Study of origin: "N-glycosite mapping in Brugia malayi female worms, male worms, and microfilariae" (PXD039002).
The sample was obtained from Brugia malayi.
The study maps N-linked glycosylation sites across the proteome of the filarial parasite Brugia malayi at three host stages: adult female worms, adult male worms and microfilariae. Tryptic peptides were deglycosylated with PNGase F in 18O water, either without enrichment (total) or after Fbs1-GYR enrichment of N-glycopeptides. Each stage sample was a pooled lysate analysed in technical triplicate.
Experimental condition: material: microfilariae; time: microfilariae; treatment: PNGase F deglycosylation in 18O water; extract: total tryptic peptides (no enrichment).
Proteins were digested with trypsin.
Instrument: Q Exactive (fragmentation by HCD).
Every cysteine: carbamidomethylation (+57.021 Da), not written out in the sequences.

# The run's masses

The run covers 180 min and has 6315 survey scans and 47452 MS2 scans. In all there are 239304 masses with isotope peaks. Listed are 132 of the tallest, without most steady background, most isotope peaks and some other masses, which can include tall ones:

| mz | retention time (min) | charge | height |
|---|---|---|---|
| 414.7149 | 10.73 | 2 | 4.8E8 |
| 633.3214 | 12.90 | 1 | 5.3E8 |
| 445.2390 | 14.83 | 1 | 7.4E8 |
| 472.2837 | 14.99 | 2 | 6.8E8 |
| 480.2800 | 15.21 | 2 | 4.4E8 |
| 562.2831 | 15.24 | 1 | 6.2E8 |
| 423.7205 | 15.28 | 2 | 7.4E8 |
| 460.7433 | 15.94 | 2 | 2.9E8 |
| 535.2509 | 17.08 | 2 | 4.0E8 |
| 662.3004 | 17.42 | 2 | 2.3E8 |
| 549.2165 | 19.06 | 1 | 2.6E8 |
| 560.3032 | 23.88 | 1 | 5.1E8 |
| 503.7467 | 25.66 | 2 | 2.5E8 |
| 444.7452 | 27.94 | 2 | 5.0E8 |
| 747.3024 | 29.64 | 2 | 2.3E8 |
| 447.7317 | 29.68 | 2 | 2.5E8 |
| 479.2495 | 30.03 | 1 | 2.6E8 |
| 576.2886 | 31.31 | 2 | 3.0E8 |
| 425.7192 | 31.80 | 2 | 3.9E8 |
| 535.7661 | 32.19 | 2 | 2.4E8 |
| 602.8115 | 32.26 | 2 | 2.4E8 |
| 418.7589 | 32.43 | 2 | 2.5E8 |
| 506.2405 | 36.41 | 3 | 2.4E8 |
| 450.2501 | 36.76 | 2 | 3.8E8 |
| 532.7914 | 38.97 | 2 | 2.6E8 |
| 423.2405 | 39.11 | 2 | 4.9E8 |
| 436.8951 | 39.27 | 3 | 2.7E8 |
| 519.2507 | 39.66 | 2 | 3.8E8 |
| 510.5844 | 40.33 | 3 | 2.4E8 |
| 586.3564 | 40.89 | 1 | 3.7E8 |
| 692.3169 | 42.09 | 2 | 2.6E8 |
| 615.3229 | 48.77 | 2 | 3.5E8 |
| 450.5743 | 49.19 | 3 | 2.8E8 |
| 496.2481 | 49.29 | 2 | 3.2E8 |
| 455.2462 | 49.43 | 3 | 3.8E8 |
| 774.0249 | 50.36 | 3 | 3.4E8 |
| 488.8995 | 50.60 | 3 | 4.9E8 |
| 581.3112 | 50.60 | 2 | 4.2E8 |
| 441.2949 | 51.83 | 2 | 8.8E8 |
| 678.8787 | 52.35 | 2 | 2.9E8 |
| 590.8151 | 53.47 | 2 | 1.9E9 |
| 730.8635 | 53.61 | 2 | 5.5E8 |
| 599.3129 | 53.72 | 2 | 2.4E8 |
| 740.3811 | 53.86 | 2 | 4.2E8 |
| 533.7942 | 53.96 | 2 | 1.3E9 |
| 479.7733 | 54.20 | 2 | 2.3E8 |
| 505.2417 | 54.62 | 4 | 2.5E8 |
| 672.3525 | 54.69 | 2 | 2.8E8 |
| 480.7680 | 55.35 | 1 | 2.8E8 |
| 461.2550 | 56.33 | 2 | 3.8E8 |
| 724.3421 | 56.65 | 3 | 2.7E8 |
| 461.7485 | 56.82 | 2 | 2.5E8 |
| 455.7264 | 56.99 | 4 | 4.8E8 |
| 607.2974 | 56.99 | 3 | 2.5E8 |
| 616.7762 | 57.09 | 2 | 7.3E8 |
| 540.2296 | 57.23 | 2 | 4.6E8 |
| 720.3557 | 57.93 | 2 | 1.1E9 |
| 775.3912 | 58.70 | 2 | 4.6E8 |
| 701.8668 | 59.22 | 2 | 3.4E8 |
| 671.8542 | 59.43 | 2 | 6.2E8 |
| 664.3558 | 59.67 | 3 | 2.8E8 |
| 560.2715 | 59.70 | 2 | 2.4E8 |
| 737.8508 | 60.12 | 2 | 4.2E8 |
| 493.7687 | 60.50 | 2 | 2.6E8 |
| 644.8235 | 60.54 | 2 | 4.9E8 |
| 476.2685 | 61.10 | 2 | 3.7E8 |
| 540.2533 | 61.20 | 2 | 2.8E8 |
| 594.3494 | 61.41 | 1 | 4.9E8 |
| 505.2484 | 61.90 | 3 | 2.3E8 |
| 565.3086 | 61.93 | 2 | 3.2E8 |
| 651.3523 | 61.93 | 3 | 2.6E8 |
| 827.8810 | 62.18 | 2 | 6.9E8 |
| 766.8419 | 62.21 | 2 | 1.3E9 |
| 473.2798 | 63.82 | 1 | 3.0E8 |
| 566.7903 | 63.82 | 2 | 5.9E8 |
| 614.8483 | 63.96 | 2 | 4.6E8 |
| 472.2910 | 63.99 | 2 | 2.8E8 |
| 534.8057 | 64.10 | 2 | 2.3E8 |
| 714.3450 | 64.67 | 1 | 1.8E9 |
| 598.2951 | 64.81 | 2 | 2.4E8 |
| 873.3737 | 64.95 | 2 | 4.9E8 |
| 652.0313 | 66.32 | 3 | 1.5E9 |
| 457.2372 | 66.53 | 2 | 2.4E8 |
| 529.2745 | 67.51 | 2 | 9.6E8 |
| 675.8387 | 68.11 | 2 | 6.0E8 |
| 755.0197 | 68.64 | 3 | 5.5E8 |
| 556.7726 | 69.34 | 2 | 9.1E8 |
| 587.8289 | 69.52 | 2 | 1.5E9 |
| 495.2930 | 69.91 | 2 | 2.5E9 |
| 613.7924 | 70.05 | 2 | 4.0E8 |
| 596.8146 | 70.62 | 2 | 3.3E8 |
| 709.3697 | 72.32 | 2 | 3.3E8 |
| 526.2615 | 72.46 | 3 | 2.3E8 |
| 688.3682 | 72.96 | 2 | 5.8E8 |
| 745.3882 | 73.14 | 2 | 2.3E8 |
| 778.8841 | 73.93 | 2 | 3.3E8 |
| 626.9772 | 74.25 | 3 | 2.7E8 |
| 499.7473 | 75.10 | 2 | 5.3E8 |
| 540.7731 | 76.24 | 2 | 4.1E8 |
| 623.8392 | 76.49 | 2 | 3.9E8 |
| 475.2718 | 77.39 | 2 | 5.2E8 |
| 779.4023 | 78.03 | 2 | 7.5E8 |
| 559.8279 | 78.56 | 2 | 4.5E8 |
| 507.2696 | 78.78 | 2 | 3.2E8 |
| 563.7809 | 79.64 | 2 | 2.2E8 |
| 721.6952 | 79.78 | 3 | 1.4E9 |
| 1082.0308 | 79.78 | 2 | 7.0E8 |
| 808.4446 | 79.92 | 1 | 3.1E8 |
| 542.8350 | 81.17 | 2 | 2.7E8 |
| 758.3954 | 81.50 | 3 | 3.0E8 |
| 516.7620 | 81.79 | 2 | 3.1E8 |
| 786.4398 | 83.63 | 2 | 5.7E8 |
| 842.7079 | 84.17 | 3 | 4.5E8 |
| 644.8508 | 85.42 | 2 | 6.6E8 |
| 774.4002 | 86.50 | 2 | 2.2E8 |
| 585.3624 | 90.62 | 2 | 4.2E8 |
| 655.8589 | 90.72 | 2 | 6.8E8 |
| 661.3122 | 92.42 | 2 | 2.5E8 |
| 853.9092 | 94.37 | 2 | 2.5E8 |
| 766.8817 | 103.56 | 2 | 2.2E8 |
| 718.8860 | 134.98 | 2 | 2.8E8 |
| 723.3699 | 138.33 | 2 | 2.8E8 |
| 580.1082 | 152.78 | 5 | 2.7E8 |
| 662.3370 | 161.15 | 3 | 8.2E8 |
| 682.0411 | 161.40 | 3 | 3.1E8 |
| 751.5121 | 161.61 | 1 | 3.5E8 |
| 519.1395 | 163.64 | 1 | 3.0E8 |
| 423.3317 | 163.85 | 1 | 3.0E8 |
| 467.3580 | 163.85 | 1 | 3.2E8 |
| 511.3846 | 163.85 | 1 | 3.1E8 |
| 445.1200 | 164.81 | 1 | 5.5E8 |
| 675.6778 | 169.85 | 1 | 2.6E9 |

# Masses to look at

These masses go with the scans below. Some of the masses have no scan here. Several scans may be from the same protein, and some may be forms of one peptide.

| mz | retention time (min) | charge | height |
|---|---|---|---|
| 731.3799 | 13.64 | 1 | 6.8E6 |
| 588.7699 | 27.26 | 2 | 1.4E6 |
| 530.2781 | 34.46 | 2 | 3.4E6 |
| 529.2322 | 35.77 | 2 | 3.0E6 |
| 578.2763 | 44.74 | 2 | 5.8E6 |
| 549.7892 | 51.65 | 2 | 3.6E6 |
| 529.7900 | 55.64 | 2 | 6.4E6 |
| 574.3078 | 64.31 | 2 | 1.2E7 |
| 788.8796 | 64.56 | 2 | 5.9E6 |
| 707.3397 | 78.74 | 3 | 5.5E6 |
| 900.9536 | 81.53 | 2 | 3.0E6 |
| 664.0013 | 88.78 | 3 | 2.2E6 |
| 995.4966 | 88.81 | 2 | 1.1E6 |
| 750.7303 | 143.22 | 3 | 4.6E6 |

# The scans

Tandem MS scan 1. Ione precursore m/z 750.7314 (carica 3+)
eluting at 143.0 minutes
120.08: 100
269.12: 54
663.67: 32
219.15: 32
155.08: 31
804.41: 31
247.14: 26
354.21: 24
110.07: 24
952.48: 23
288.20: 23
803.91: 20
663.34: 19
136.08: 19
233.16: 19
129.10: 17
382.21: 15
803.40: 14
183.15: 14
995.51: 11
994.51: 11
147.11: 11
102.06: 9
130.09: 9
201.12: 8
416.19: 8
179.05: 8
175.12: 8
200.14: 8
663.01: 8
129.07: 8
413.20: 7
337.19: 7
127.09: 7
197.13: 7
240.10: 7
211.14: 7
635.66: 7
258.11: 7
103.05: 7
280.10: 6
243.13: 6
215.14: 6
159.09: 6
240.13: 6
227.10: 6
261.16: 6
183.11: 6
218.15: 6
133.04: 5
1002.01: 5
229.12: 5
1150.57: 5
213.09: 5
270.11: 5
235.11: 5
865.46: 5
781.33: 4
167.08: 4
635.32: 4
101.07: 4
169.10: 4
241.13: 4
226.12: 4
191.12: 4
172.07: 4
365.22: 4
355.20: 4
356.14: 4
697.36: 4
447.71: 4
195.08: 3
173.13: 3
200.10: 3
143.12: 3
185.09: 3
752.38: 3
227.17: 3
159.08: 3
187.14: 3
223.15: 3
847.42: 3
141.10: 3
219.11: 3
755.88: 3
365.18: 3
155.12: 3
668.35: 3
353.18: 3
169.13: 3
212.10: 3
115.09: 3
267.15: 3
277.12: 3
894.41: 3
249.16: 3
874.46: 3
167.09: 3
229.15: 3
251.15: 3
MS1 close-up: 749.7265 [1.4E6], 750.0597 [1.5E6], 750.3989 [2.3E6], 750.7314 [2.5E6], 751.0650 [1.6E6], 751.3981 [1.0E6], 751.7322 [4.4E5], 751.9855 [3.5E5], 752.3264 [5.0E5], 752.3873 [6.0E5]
Possible identities:
* FVVPLSDIEVFEKEDVDLR with an M+1 precursor (75%)
* another sequence or form (25%)
Matched peaks: immonium E = 102.06, immonium F = 120.08, y1 = 175.12, a2 = 219.15, b2 = 247.14, y2 = 288.20, internal PLSD = 413.20, y16(3+) = 635.32, y16(3+) M+1 = 635.66, y17(3+) = 668.35, y13(2+) = 803.91, y13(2+) M+1 = 804.41, y14(2+) = 847.42, y7 = 874.46, y16(2+) = 952.48, y17(2+) = 1002.01, y9 = 1150.57

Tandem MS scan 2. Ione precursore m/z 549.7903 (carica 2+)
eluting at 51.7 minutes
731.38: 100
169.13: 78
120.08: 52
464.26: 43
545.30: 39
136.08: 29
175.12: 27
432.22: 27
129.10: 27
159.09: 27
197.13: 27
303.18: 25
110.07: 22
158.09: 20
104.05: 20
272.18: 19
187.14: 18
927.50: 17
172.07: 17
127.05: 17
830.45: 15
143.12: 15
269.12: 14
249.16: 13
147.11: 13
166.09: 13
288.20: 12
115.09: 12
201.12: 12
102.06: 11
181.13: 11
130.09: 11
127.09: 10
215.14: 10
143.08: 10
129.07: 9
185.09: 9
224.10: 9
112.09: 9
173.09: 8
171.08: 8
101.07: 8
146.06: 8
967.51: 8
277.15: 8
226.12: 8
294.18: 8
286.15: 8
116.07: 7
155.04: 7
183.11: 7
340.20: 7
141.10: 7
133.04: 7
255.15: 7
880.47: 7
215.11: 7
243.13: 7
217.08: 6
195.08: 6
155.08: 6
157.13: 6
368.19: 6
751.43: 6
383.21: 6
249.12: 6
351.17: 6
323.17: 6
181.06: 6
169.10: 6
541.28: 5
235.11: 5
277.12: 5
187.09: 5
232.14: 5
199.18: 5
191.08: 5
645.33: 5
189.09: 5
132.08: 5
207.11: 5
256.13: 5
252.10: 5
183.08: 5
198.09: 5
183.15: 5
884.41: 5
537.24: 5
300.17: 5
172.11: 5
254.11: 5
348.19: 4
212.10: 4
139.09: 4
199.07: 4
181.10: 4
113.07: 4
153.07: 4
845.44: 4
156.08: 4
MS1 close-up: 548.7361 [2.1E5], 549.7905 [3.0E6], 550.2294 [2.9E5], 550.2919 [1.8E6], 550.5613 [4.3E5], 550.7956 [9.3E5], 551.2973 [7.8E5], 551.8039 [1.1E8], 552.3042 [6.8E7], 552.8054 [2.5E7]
Possible identities:
* GNPVWIEAGR (99%)
Matched peaks: immonium E = 102.06, immonium R-17 = 112.09, b2-17 = 155.04, y1-17 = 158.09, immonium W = 159.09, b2 = 172.07, y1 = 175.12, y2-17 = 215.11, y2 = 232.14, b3-17 = 252.10, b3 = 269.12, y3-17 = 286.15, y3 = 303.18, a4 = 340.20, b4-17 = 351.17, b4 = 368.19, internal PVW = 383.21, y4 = 432.22, y8(2+) = 464.26, b5-17 = 537.24, parent-17(2+) = 541.28, y5 = 545.30, y6 = 731.38, y7 = 830.45, y8 = 927.50

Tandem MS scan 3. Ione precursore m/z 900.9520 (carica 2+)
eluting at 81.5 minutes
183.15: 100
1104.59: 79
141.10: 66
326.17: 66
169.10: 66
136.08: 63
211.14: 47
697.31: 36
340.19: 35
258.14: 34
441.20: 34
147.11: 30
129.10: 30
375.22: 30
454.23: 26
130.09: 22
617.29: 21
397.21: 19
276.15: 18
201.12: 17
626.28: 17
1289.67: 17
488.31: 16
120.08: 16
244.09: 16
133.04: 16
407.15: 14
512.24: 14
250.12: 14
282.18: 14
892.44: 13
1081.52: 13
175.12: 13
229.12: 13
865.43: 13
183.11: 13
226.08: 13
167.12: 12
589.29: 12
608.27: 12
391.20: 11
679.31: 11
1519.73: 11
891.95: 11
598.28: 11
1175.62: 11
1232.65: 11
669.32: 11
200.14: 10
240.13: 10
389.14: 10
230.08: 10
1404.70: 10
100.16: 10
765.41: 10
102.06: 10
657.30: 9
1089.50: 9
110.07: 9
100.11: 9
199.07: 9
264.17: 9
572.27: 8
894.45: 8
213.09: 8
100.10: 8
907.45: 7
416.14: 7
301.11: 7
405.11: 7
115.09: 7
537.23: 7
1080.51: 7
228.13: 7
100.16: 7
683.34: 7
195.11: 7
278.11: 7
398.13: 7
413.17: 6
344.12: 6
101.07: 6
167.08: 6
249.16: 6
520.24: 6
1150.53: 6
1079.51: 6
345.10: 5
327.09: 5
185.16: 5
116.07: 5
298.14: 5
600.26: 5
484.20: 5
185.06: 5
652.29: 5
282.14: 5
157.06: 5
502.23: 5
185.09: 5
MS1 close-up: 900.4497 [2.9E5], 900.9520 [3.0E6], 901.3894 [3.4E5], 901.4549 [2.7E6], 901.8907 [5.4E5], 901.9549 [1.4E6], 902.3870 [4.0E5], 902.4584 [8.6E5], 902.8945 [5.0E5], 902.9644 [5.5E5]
Possible identities:
* APLDDGGAPIENYIVEK (99%)
Matched peaks: immonium E = 102.06, y1-18 = 129.10, y1-17 = 130.09, immonium Y = 136.08, a2 = 141.10, y1 = 147.11, b2 = 169.10, internal PL-28 = 183.15, internal LD-28 = 201.12, internal PL = 211.14, internal EN-18 = 226.08, internal LD = 229.12, internal DGG = 230.08, internal EN = 244.09, internal NY-28 = 250.12, y2-18 = 258.14, b3-18 = 264.17, y2 = 276.15, internal NY = 278.11, b3 = 282.18, internal DGGA = 301.11, internal PLD = 326.17, internal PIE = 340.19, internal DDGG = 345.10, y3 = 375.22, internal ENY-18 = 389.14, internal NYI = 391.20, b4 = 397.21, internal ENY = 407.15, internal PLDD = 441.20, internal PIEN = 454.23, y4 = 488.31, b5 = 512.24, internal IENY = 520.24, a7 = 598.28, b7-18 = 608.27, internal PIENY = 617.29, b7 = 626.28, a8 = 669.32, b8-18 = 679.31, b8 = 697.31, y6 = 765.41, y16(2+) = 865.43, parent-18(2+) = 891.95, parent-17(2+) = 892.44, y7 = 894.45, b10 = 907.45, y9 = 1104.59, b12 = 1150.53, y10 = 1175.62, y11 = 1232.65, y12 = 1289.67, y13 = 1404.70, y14 = 1519.73

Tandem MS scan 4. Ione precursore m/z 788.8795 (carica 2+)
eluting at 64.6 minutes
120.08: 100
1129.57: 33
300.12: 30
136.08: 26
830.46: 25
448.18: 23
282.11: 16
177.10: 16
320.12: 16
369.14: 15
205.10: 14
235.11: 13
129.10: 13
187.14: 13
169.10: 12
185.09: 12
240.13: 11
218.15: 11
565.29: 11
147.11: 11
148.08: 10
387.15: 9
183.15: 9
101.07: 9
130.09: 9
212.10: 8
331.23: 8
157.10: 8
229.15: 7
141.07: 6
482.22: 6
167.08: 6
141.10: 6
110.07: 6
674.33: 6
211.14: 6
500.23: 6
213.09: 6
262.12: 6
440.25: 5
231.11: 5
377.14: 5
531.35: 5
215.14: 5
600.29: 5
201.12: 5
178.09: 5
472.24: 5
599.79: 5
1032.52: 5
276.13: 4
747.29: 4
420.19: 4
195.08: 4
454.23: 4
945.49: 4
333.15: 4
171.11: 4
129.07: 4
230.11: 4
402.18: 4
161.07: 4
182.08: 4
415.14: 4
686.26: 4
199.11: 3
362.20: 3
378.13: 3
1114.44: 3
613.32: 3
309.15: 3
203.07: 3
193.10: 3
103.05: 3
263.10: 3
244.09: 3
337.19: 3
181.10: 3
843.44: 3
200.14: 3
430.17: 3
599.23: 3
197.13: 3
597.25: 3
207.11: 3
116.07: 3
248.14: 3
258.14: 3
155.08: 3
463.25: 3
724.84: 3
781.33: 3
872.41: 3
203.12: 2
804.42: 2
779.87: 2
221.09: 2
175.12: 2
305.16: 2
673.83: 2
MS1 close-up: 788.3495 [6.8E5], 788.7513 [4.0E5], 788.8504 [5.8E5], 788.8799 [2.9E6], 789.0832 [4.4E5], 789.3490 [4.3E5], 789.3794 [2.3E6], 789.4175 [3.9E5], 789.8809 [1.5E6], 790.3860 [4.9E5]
Possible identities:
* AGFGDPSDPSDSIIAK (99%)
Matched peaks: a2 = 101.07, immonium F = 120.08, b2 = 129.07, y1-18 = 129.10, y1-17 = 130.09, y1 = 147.11, y2-18 = 200.14, y2-17 = 201.12, y2 = 218.15, a3 = 248.14, internal GFG = 262.12, b3 = 276.13, internal DPS-18 = 282.11, internal DPS = 300.12, a4 = 305.16, internal FGD = 320.12, y3 = 331.23, b4 = 333.15, internal GFGD = 377.14, internal SDPS = 387.15, internal DPSD = 415.14, a5 = 420.19, b5-18 = 430.17, b5 = 448.18, internal PSDSI = 500.23, y5 = 531.35, y11(2+) = 565.29, internal PSDPSD = 599.23, internal PSDSII = 613.32, y14(2+) = 724.84, b8 = 747.29, parent-18(2+) = 779.87, y8 = 830.46, y9 = 945.49, y10 = 1032.52, y11 = 1129.57

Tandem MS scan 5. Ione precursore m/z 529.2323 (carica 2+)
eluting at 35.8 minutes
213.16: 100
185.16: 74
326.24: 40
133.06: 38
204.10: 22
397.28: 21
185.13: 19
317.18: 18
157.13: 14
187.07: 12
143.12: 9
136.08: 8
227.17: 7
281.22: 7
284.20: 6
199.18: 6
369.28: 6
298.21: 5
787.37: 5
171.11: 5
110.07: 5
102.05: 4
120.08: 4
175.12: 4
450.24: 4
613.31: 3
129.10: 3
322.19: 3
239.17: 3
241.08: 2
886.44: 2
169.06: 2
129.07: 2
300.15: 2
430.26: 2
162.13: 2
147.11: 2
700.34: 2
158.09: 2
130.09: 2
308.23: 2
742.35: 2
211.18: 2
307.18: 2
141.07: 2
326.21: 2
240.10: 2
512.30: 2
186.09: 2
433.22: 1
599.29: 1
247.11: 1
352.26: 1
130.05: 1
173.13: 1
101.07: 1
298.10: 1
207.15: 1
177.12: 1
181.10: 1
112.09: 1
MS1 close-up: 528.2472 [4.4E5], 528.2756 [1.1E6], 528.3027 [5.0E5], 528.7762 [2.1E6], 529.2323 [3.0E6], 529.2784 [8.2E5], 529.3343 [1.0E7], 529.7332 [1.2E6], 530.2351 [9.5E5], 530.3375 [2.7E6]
Possible identities:
* EGEEYQFR (90%)
Matched peaks: immonium Q = 101.07, a1 = 102.05, immonium R-17 = 112.09, immonium F = 120.08, immonium Y = 136.08, y1-17 = 158.09, b2-18 = 169.06, y1 = 175.12, b2 = 187.07, b3-18 = 298.10, y2 = 322.19, y3-17 = 433.22, y3 = 450.24, y4 = 613.31, y5 = 742.35

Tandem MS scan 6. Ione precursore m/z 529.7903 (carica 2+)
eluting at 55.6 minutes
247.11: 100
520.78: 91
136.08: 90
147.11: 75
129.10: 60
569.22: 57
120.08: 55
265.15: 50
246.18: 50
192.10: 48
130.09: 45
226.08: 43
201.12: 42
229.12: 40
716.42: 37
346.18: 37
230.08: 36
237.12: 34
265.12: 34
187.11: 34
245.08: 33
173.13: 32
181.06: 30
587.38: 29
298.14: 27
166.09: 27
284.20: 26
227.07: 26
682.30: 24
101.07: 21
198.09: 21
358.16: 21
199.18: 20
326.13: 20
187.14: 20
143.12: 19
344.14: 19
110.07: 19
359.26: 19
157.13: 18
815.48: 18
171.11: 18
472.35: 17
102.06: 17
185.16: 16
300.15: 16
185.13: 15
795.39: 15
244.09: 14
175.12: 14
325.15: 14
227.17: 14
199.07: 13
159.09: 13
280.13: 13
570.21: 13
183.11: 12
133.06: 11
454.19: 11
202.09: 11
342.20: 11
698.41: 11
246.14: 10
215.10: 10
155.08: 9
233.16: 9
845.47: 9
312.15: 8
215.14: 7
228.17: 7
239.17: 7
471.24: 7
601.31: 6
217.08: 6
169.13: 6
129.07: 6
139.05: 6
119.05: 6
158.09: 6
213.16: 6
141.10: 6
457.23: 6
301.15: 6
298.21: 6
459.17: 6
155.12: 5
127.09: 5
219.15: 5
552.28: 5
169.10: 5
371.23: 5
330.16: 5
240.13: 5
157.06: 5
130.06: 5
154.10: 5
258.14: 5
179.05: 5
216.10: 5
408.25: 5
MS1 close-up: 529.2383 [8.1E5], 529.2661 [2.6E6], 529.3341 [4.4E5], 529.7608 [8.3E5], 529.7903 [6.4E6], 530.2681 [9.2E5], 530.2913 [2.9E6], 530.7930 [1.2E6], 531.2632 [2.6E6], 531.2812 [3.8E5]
Possible identities:
* QDVEDIIVK (99%)
Matched peaks: a1 = 101.07, immonium E = 102.06, y1-18 = 129.10, y1-17 = 130.09, y1 = 147.11, a2 = 216.10, b2-18 = 226.08, b2-17 = 227.07, y2-18 = 228.17, b2 = 244.09, y2 = 246.18, b3-18 = 325.15, b3-17 = 326.13, internal DII = 342.20, internal DVE = 344.14, internal EDI = 358.16, y3 = 359.26, y7(2+) = 408.25, b4-18 = 454.19, internal VEDI = 457.23, internal DVED = 459.17, internal EDII = 471.24, y4 = 472.35, parent-18(2+) = 520.78, b5-18 = 569.22, b5-17 = 570.21, y5 = 587.38, b6-18 = 682.30, y6-18 = 698.41, y6 = 716.42, b7-18 = 795.39, y7 = 815.48

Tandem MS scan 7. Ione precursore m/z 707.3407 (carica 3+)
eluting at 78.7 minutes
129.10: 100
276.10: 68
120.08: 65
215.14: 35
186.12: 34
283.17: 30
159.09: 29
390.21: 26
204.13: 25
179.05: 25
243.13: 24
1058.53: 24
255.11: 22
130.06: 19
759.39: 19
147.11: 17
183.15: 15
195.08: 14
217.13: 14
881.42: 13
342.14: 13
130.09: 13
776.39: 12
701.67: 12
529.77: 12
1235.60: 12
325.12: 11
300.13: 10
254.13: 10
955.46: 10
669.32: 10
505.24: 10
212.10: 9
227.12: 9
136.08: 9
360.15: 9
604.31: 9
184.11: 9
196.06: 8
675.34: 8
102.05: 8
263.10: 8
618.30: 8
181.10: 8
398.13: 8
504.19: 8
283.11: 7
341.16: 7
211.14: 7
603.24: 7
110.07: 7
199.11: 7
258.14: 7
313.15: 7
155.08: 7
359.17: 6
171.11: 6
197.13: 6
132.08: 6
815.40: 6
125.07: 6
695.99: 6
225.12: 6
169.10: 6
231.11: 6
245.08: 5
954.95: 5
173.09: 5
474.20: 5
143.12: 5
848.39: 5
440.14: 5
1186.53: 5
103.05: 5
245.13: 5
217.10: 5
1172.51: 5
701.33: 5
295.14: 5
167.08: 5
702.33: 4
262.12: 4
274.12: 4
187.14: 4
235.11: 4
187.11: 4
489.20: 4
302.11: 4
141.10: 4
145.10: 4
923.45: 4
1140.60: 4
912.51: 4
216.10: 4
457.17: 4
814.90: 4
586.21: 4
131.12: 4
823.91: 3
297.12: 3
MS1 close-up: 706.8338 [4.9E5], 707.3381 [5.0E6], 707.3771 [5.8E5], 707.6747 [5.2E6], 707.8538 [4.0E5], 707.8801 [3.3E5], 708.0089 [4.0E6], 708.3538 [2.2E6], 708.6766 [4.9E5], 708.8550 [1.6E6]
Possible identities:
* NPFDEPGKPTNFTAVDWGK (99%)
Matched peaks: immonium E = 102.05, immonium F = 120.08, y1-18 = 129.10, y1-17 = 130.09, y1 = 147.11, immonium W = 159.09, a2 = 184.11, y2-18 = 186.12, y2-17 = 187.11, b2-17 = 195.08, y2 = 204.13, b2 = 212.10, internal PGK = 283.17, internal PTN-18 = 295.14, internal PTN = 313.15, b3-18 = 341.16, b3-17 = 342.14, b3 = 359.17, internal PFD = 360.15, y3 = 390.21, b4-17 = 457.17, b4 = 474.20, internal PFDE = 489.20, y4 = 505.24, b5-17 = 586.21, b5 = 603.24, y5 = 604.31, y11(2+) = 618.30, y18(3+) = 669.32, y6 = 675.34, parent-18(3+) = 701.33, parent-17(3+) = 701.67, y14(2+) = 759.39, y7 = 776.39, y15-18(2+) = 814.90, y15-17(2+) = 815.40, y15(2+) = 823.91, y16(2+) = 881.42, y8 = 923.45, y17(2+) = 954.95, y17(2+) M+1 = 955.46, y11 = 1235.60

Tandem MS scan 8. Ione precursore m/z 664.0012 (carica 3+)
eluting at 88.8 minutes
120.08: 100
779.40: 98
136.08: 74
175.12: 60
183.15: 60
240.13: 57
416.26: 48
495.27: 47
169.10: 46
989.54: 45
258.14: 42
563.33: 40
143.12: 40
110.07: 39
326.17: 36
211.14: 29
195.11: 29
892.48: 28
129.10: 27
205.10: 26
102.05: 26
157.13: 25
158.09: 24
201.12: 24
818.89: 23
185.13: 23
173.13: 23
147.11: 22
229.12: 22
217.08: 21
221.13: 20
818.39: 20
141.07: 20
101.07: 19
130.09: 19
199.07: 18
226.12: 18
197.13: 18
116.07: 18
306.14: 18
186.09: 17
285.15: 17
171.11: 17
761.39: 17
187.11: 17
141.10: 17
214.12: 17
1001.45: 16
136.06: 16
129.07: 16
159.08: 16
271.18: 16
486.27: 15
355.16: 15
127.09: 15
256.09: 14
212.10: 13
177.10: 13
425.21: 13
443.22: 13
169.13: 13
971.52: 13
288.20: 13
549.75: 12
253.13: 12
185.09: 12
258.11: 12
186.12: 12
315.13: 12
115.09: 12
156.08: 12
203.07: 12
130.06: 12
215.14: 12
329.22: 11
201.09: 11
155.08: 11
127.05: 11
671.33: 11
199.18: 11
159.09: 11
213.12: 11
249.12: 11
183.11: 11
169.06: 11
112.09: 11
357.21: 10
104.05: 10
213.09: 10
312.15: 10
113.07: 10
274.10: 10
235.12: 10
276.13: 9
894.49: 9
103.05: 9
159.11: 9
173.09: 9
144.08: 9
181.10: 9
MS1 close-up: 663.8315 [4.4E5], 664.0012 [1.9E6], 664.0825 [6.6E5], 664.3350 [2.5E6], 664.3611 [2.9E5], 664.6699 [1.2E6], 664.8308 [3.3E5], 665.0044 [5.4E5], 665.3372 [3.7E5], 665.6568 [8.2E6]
Possible identities:
* VSAVNAEGASDPLDTFGAIR (99%)
Matched peaks: immonium E = 102.05, immonium R-17 = 112.09, immonium F = 120.08, y1-17 = 158.09, a2 = 159.11, b2-18 = 169.10, y1 = 175.12, b2 = 187.11, b3-18 = 240.13, internal ASD-18 = 256.09, internal AEG = 258.11, b3 = 258.14, y2-17 = 271.18, internal ASD = 274.10, internal FGA = 276.13, internal AVN = 285.15, y2 = 288.20, internal TFG = 306.14, internal NAE = 315.13, internal DPL = 326.17, a4 = 329.22, b4 = 357.21, y4 = 416.26, y9-18(2+) = 486.27, y9(2+) = 495.27, y5 = 563.33, b7 = 671.33, y7-18 = 761.39, y7 = 779.40, y8 = 892.48, y9-18 = 971.52, y9 = 989.54, b11 = 1001.45

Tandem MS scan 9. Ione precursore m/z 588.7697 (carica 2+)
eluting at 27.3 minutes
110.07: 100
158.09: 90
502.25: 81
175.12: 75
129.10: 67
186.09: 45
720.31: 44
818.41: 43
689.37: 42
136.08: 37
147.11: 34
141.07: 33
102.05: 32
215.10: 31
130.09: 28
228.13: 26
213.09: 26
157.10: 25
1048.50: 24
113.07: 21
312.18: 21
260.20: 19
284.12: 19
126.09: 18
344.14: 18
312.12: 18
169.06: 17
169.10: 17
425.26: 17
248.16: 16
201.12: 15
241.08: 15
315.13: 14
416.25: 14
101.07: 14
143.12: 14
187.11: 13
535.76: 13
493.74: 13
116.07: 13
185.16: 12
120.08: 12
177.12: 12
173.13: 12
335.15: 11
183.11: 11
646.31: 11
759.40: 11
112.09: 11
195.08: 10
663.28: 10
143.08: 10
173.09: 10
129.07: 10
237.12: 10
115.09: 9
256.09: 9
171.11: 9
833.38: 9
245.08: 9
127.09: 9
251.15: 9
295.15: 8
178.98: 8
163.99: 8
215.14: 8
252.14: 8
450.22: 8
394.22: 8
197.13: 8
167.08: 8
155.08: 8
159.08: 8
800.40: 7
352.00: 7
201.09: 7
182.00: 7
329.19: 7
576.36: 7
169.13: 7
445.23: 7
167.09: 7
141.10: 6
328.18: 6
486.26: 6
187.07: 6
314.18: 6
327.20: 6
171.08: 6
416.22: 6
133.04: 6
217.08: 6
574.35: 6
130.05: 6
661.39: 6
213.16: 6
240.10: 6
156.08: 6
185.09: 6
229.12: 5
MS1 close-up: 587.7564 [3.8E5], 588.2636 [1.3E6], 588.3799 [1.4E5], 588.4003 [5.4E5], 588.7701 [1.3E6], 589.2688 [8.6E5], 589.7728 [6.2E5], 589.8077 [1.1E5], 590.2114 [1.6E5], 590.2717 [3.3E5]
Possible identities:
* VDEIGAQECR (99%)
Matched peaks: immonium Q = 101.07, immonium E = 102.05, immonium R-17 = 112.09, immonium C(cam) = 133.04, y1-17 = 158.09, y1 = 175.12, a2 = 187.11, b2 = 215.10, y2 = 335.15, b3 = 344.14, y5 = 663.28, y6 = 720.31, y7 = 833.38

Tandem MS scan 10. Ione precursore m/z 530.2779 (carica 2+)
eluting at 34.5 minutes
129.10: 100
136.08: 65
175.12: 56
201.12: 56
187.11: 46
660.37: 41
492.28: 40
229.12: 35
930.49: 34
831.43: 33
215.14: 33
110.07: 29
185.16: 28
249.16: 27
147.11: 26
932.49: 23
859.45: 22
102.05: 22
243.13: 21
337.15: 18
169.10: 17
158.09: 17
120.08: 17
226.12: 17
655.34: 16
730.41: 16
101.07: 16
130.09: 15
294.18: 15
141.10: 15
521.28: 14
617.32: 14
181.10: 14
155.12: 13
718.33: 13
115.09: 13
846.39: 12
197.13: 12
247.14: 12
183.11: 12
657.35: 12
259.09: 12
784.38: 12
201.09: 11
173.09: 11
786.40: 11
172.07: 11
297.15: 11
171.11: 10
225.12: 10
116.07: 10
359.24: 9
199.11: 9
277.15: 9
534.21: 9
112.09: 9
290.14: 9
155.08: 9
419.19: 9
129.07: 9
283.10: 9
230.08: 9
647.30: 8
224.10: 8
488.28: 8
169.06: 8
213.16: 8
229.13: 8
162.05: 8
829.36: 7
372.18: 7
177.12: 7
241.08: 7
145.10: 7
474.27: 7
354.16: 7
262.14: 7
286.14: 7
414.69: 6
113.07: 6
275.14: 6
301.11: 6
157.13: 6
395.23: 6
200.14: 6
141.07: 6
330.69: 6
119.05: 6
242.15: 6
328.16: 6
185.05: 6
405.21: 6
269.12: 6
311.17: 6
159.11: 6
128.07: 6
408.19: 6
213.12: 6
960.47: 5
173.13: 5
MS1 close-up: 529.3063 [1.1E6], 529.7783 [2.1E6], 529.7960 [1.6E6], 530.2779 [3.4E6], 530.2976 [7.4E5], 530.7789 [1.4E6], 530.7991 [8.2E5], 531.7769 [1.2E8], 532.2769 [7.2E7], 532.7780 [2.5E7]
Possible identities:
* VEGNPAPTFK (99%)
Matched peaks: immonium E = 102.05, immonium F = 120.08, y1-18 = 129.10, y1-17 = 130.09, y1 = 147.11, a2 = 201.12, b2 = 229.12, internal GNP = 269.12, y2-17 = 277.15, internal EGN-18 = 283.10, b3 = 286.14, y2 = 294.18, internal EGN = 301.11, y6(2+) = 330.69, y3 = 395.23, y4-18 = 474.27, y4 = 492.28, y6 = 660.37, y8 = 831.43, y9 = 960.47

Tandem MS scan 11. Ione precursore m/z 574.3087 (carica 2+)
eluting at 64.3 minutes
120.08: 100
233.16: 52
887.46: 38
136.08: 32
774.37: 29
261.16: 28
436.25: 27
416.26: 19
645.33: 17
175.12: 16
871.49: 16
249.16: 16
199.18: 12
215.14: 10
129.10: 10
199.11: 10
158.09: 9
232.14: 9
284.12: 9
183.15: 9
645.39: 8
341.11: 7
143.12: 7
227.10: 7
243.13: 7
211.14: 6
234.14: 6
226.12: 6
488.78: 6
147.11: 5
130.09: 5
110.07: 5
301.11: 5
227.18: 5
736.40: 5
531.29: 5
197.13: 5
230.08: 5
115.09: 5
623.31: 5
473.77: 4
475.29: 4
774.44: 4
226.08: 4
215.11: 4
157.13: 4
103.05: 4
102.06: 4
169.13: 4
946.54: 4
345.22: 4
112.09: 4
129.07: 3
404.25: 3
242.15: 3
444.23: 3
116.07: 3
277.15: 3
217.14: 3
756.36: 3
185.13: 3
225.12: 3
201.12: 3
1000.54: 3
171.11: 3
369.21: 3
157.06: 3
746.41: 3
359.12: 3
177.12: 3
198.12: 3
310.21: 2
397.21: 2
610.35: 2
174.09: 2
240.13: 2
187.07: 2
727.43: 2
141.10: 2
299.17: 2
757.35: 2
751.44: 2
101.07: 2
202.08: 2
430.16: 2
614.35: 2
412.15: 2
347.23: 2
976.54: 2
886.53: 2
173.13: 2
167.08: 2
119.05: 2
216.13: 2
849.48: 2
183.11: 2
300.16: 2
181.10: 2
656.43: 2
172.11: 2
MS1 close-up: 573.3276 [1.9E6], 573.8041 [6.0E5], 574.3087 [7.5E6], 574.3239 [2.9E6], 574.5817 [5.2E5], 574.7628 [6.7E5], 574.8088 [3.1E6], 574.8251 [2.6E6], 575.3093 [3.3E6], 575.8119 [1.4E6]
Possible identities:
* FLIENDAIGR (99%)
Matched peaks: immonium E = 102.06, immonium R-17 = 112.09, immonium F = 120.08, internal IG-28 = 143.12, internal AI-28 = 157.13, y1-17 = 158.09, internal IG = 171.11, y1 = 175.12, internal AI = 185.13, internal DA = 187.07, internal LI-28 = 199.18, internal ND-28 = 202.08, y2-17 = 215.11, internal IE-28 = 215.14, internal IE-18 = 225.12, internal LI = 227.18, internal ND = 230.08, y2 = 232.14, a2 = 233.16, internal AIG = 242.15, internal IE = 243.13, b2 = 261.16, internal DAI = 300.16, internal NDA = 301.11, internal END-18 = 341.11, y3 = 345.22, internal END = 359.12, y4 = 416.26, internal ENDA = 430.16, y8(2+) = 444.23, y5 = 531.29, y6 = 645.33, y7-18 = 756.36, y7-17 = 757.35, y7 = 774.37, y8 = 887.46, y9 = 1000.54
Probably mixed in: LYPEGLAGLSK [z=2] - y1 = 147.11, y2 = 234.14, b2 = 277.15, y3 = 347.23, y4 = 404.25, y5 = 475.29, y7 = 645.39, y8 = 774.44, y9 = 871.49

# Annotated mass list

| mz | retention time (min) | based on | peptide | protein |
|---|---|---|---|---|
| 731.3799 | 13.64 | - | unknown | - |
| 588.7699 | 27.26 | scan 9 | VDEIGAQECR | bma-unc-22 |
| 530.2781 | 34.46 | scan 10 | VEGNPAPTFK | bma-unc-22 |
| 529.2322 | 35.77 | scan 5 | EGEEYQFR | bma-unc-22 |
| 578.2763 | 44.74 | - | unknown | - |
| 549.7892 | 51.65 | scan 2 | GNPVWIEAGR | bma-unc-22 |
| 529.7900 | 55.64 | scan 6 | QDVEDIIVK | bma-unc-22 |
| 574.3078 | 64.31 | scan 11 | FLIENDAIGR | bma-unc-22 |
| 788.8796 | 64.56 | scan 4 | AGFGDPSDPSDSIIAK | bma-unc-22 |
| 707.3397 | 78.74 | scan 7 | NPFDEPGKPTNFTAVDWGK | bma-unc-22 |
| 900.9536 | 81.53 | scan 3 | APLDDGGAPIENYIVEK | bma-unc-22 |
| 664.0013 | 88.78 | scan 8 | VSAVNAEGASDPLDTFGAIR | bma-unc-22 |
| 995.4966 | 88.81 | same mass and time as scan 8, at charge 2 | VSAVNAEGASDPLDTFGAIR | bma-unc-22 |
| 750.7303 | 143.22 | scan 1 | FVVPLSDIEVFEKEDVDLR with an M+1 precursor (uncertain) | bma-unc-22, if the peptide is right |

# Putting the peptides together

- Scans 2, 3, 4, 5, 6, 7, 8, 9, 10 and 11: 10 peptides of non-specific serine/threonine protein kinase (bma-unc-22, A0A0K0JSP5). These scans cover residues 378-387, 604-613, 865-874, 1953-1960, 2287-2295, 2744-2763, 2851-2866, 3355-3373, 3382-3398 and 3695-3704 of its 6796 residues. Scan 1 may belong here too.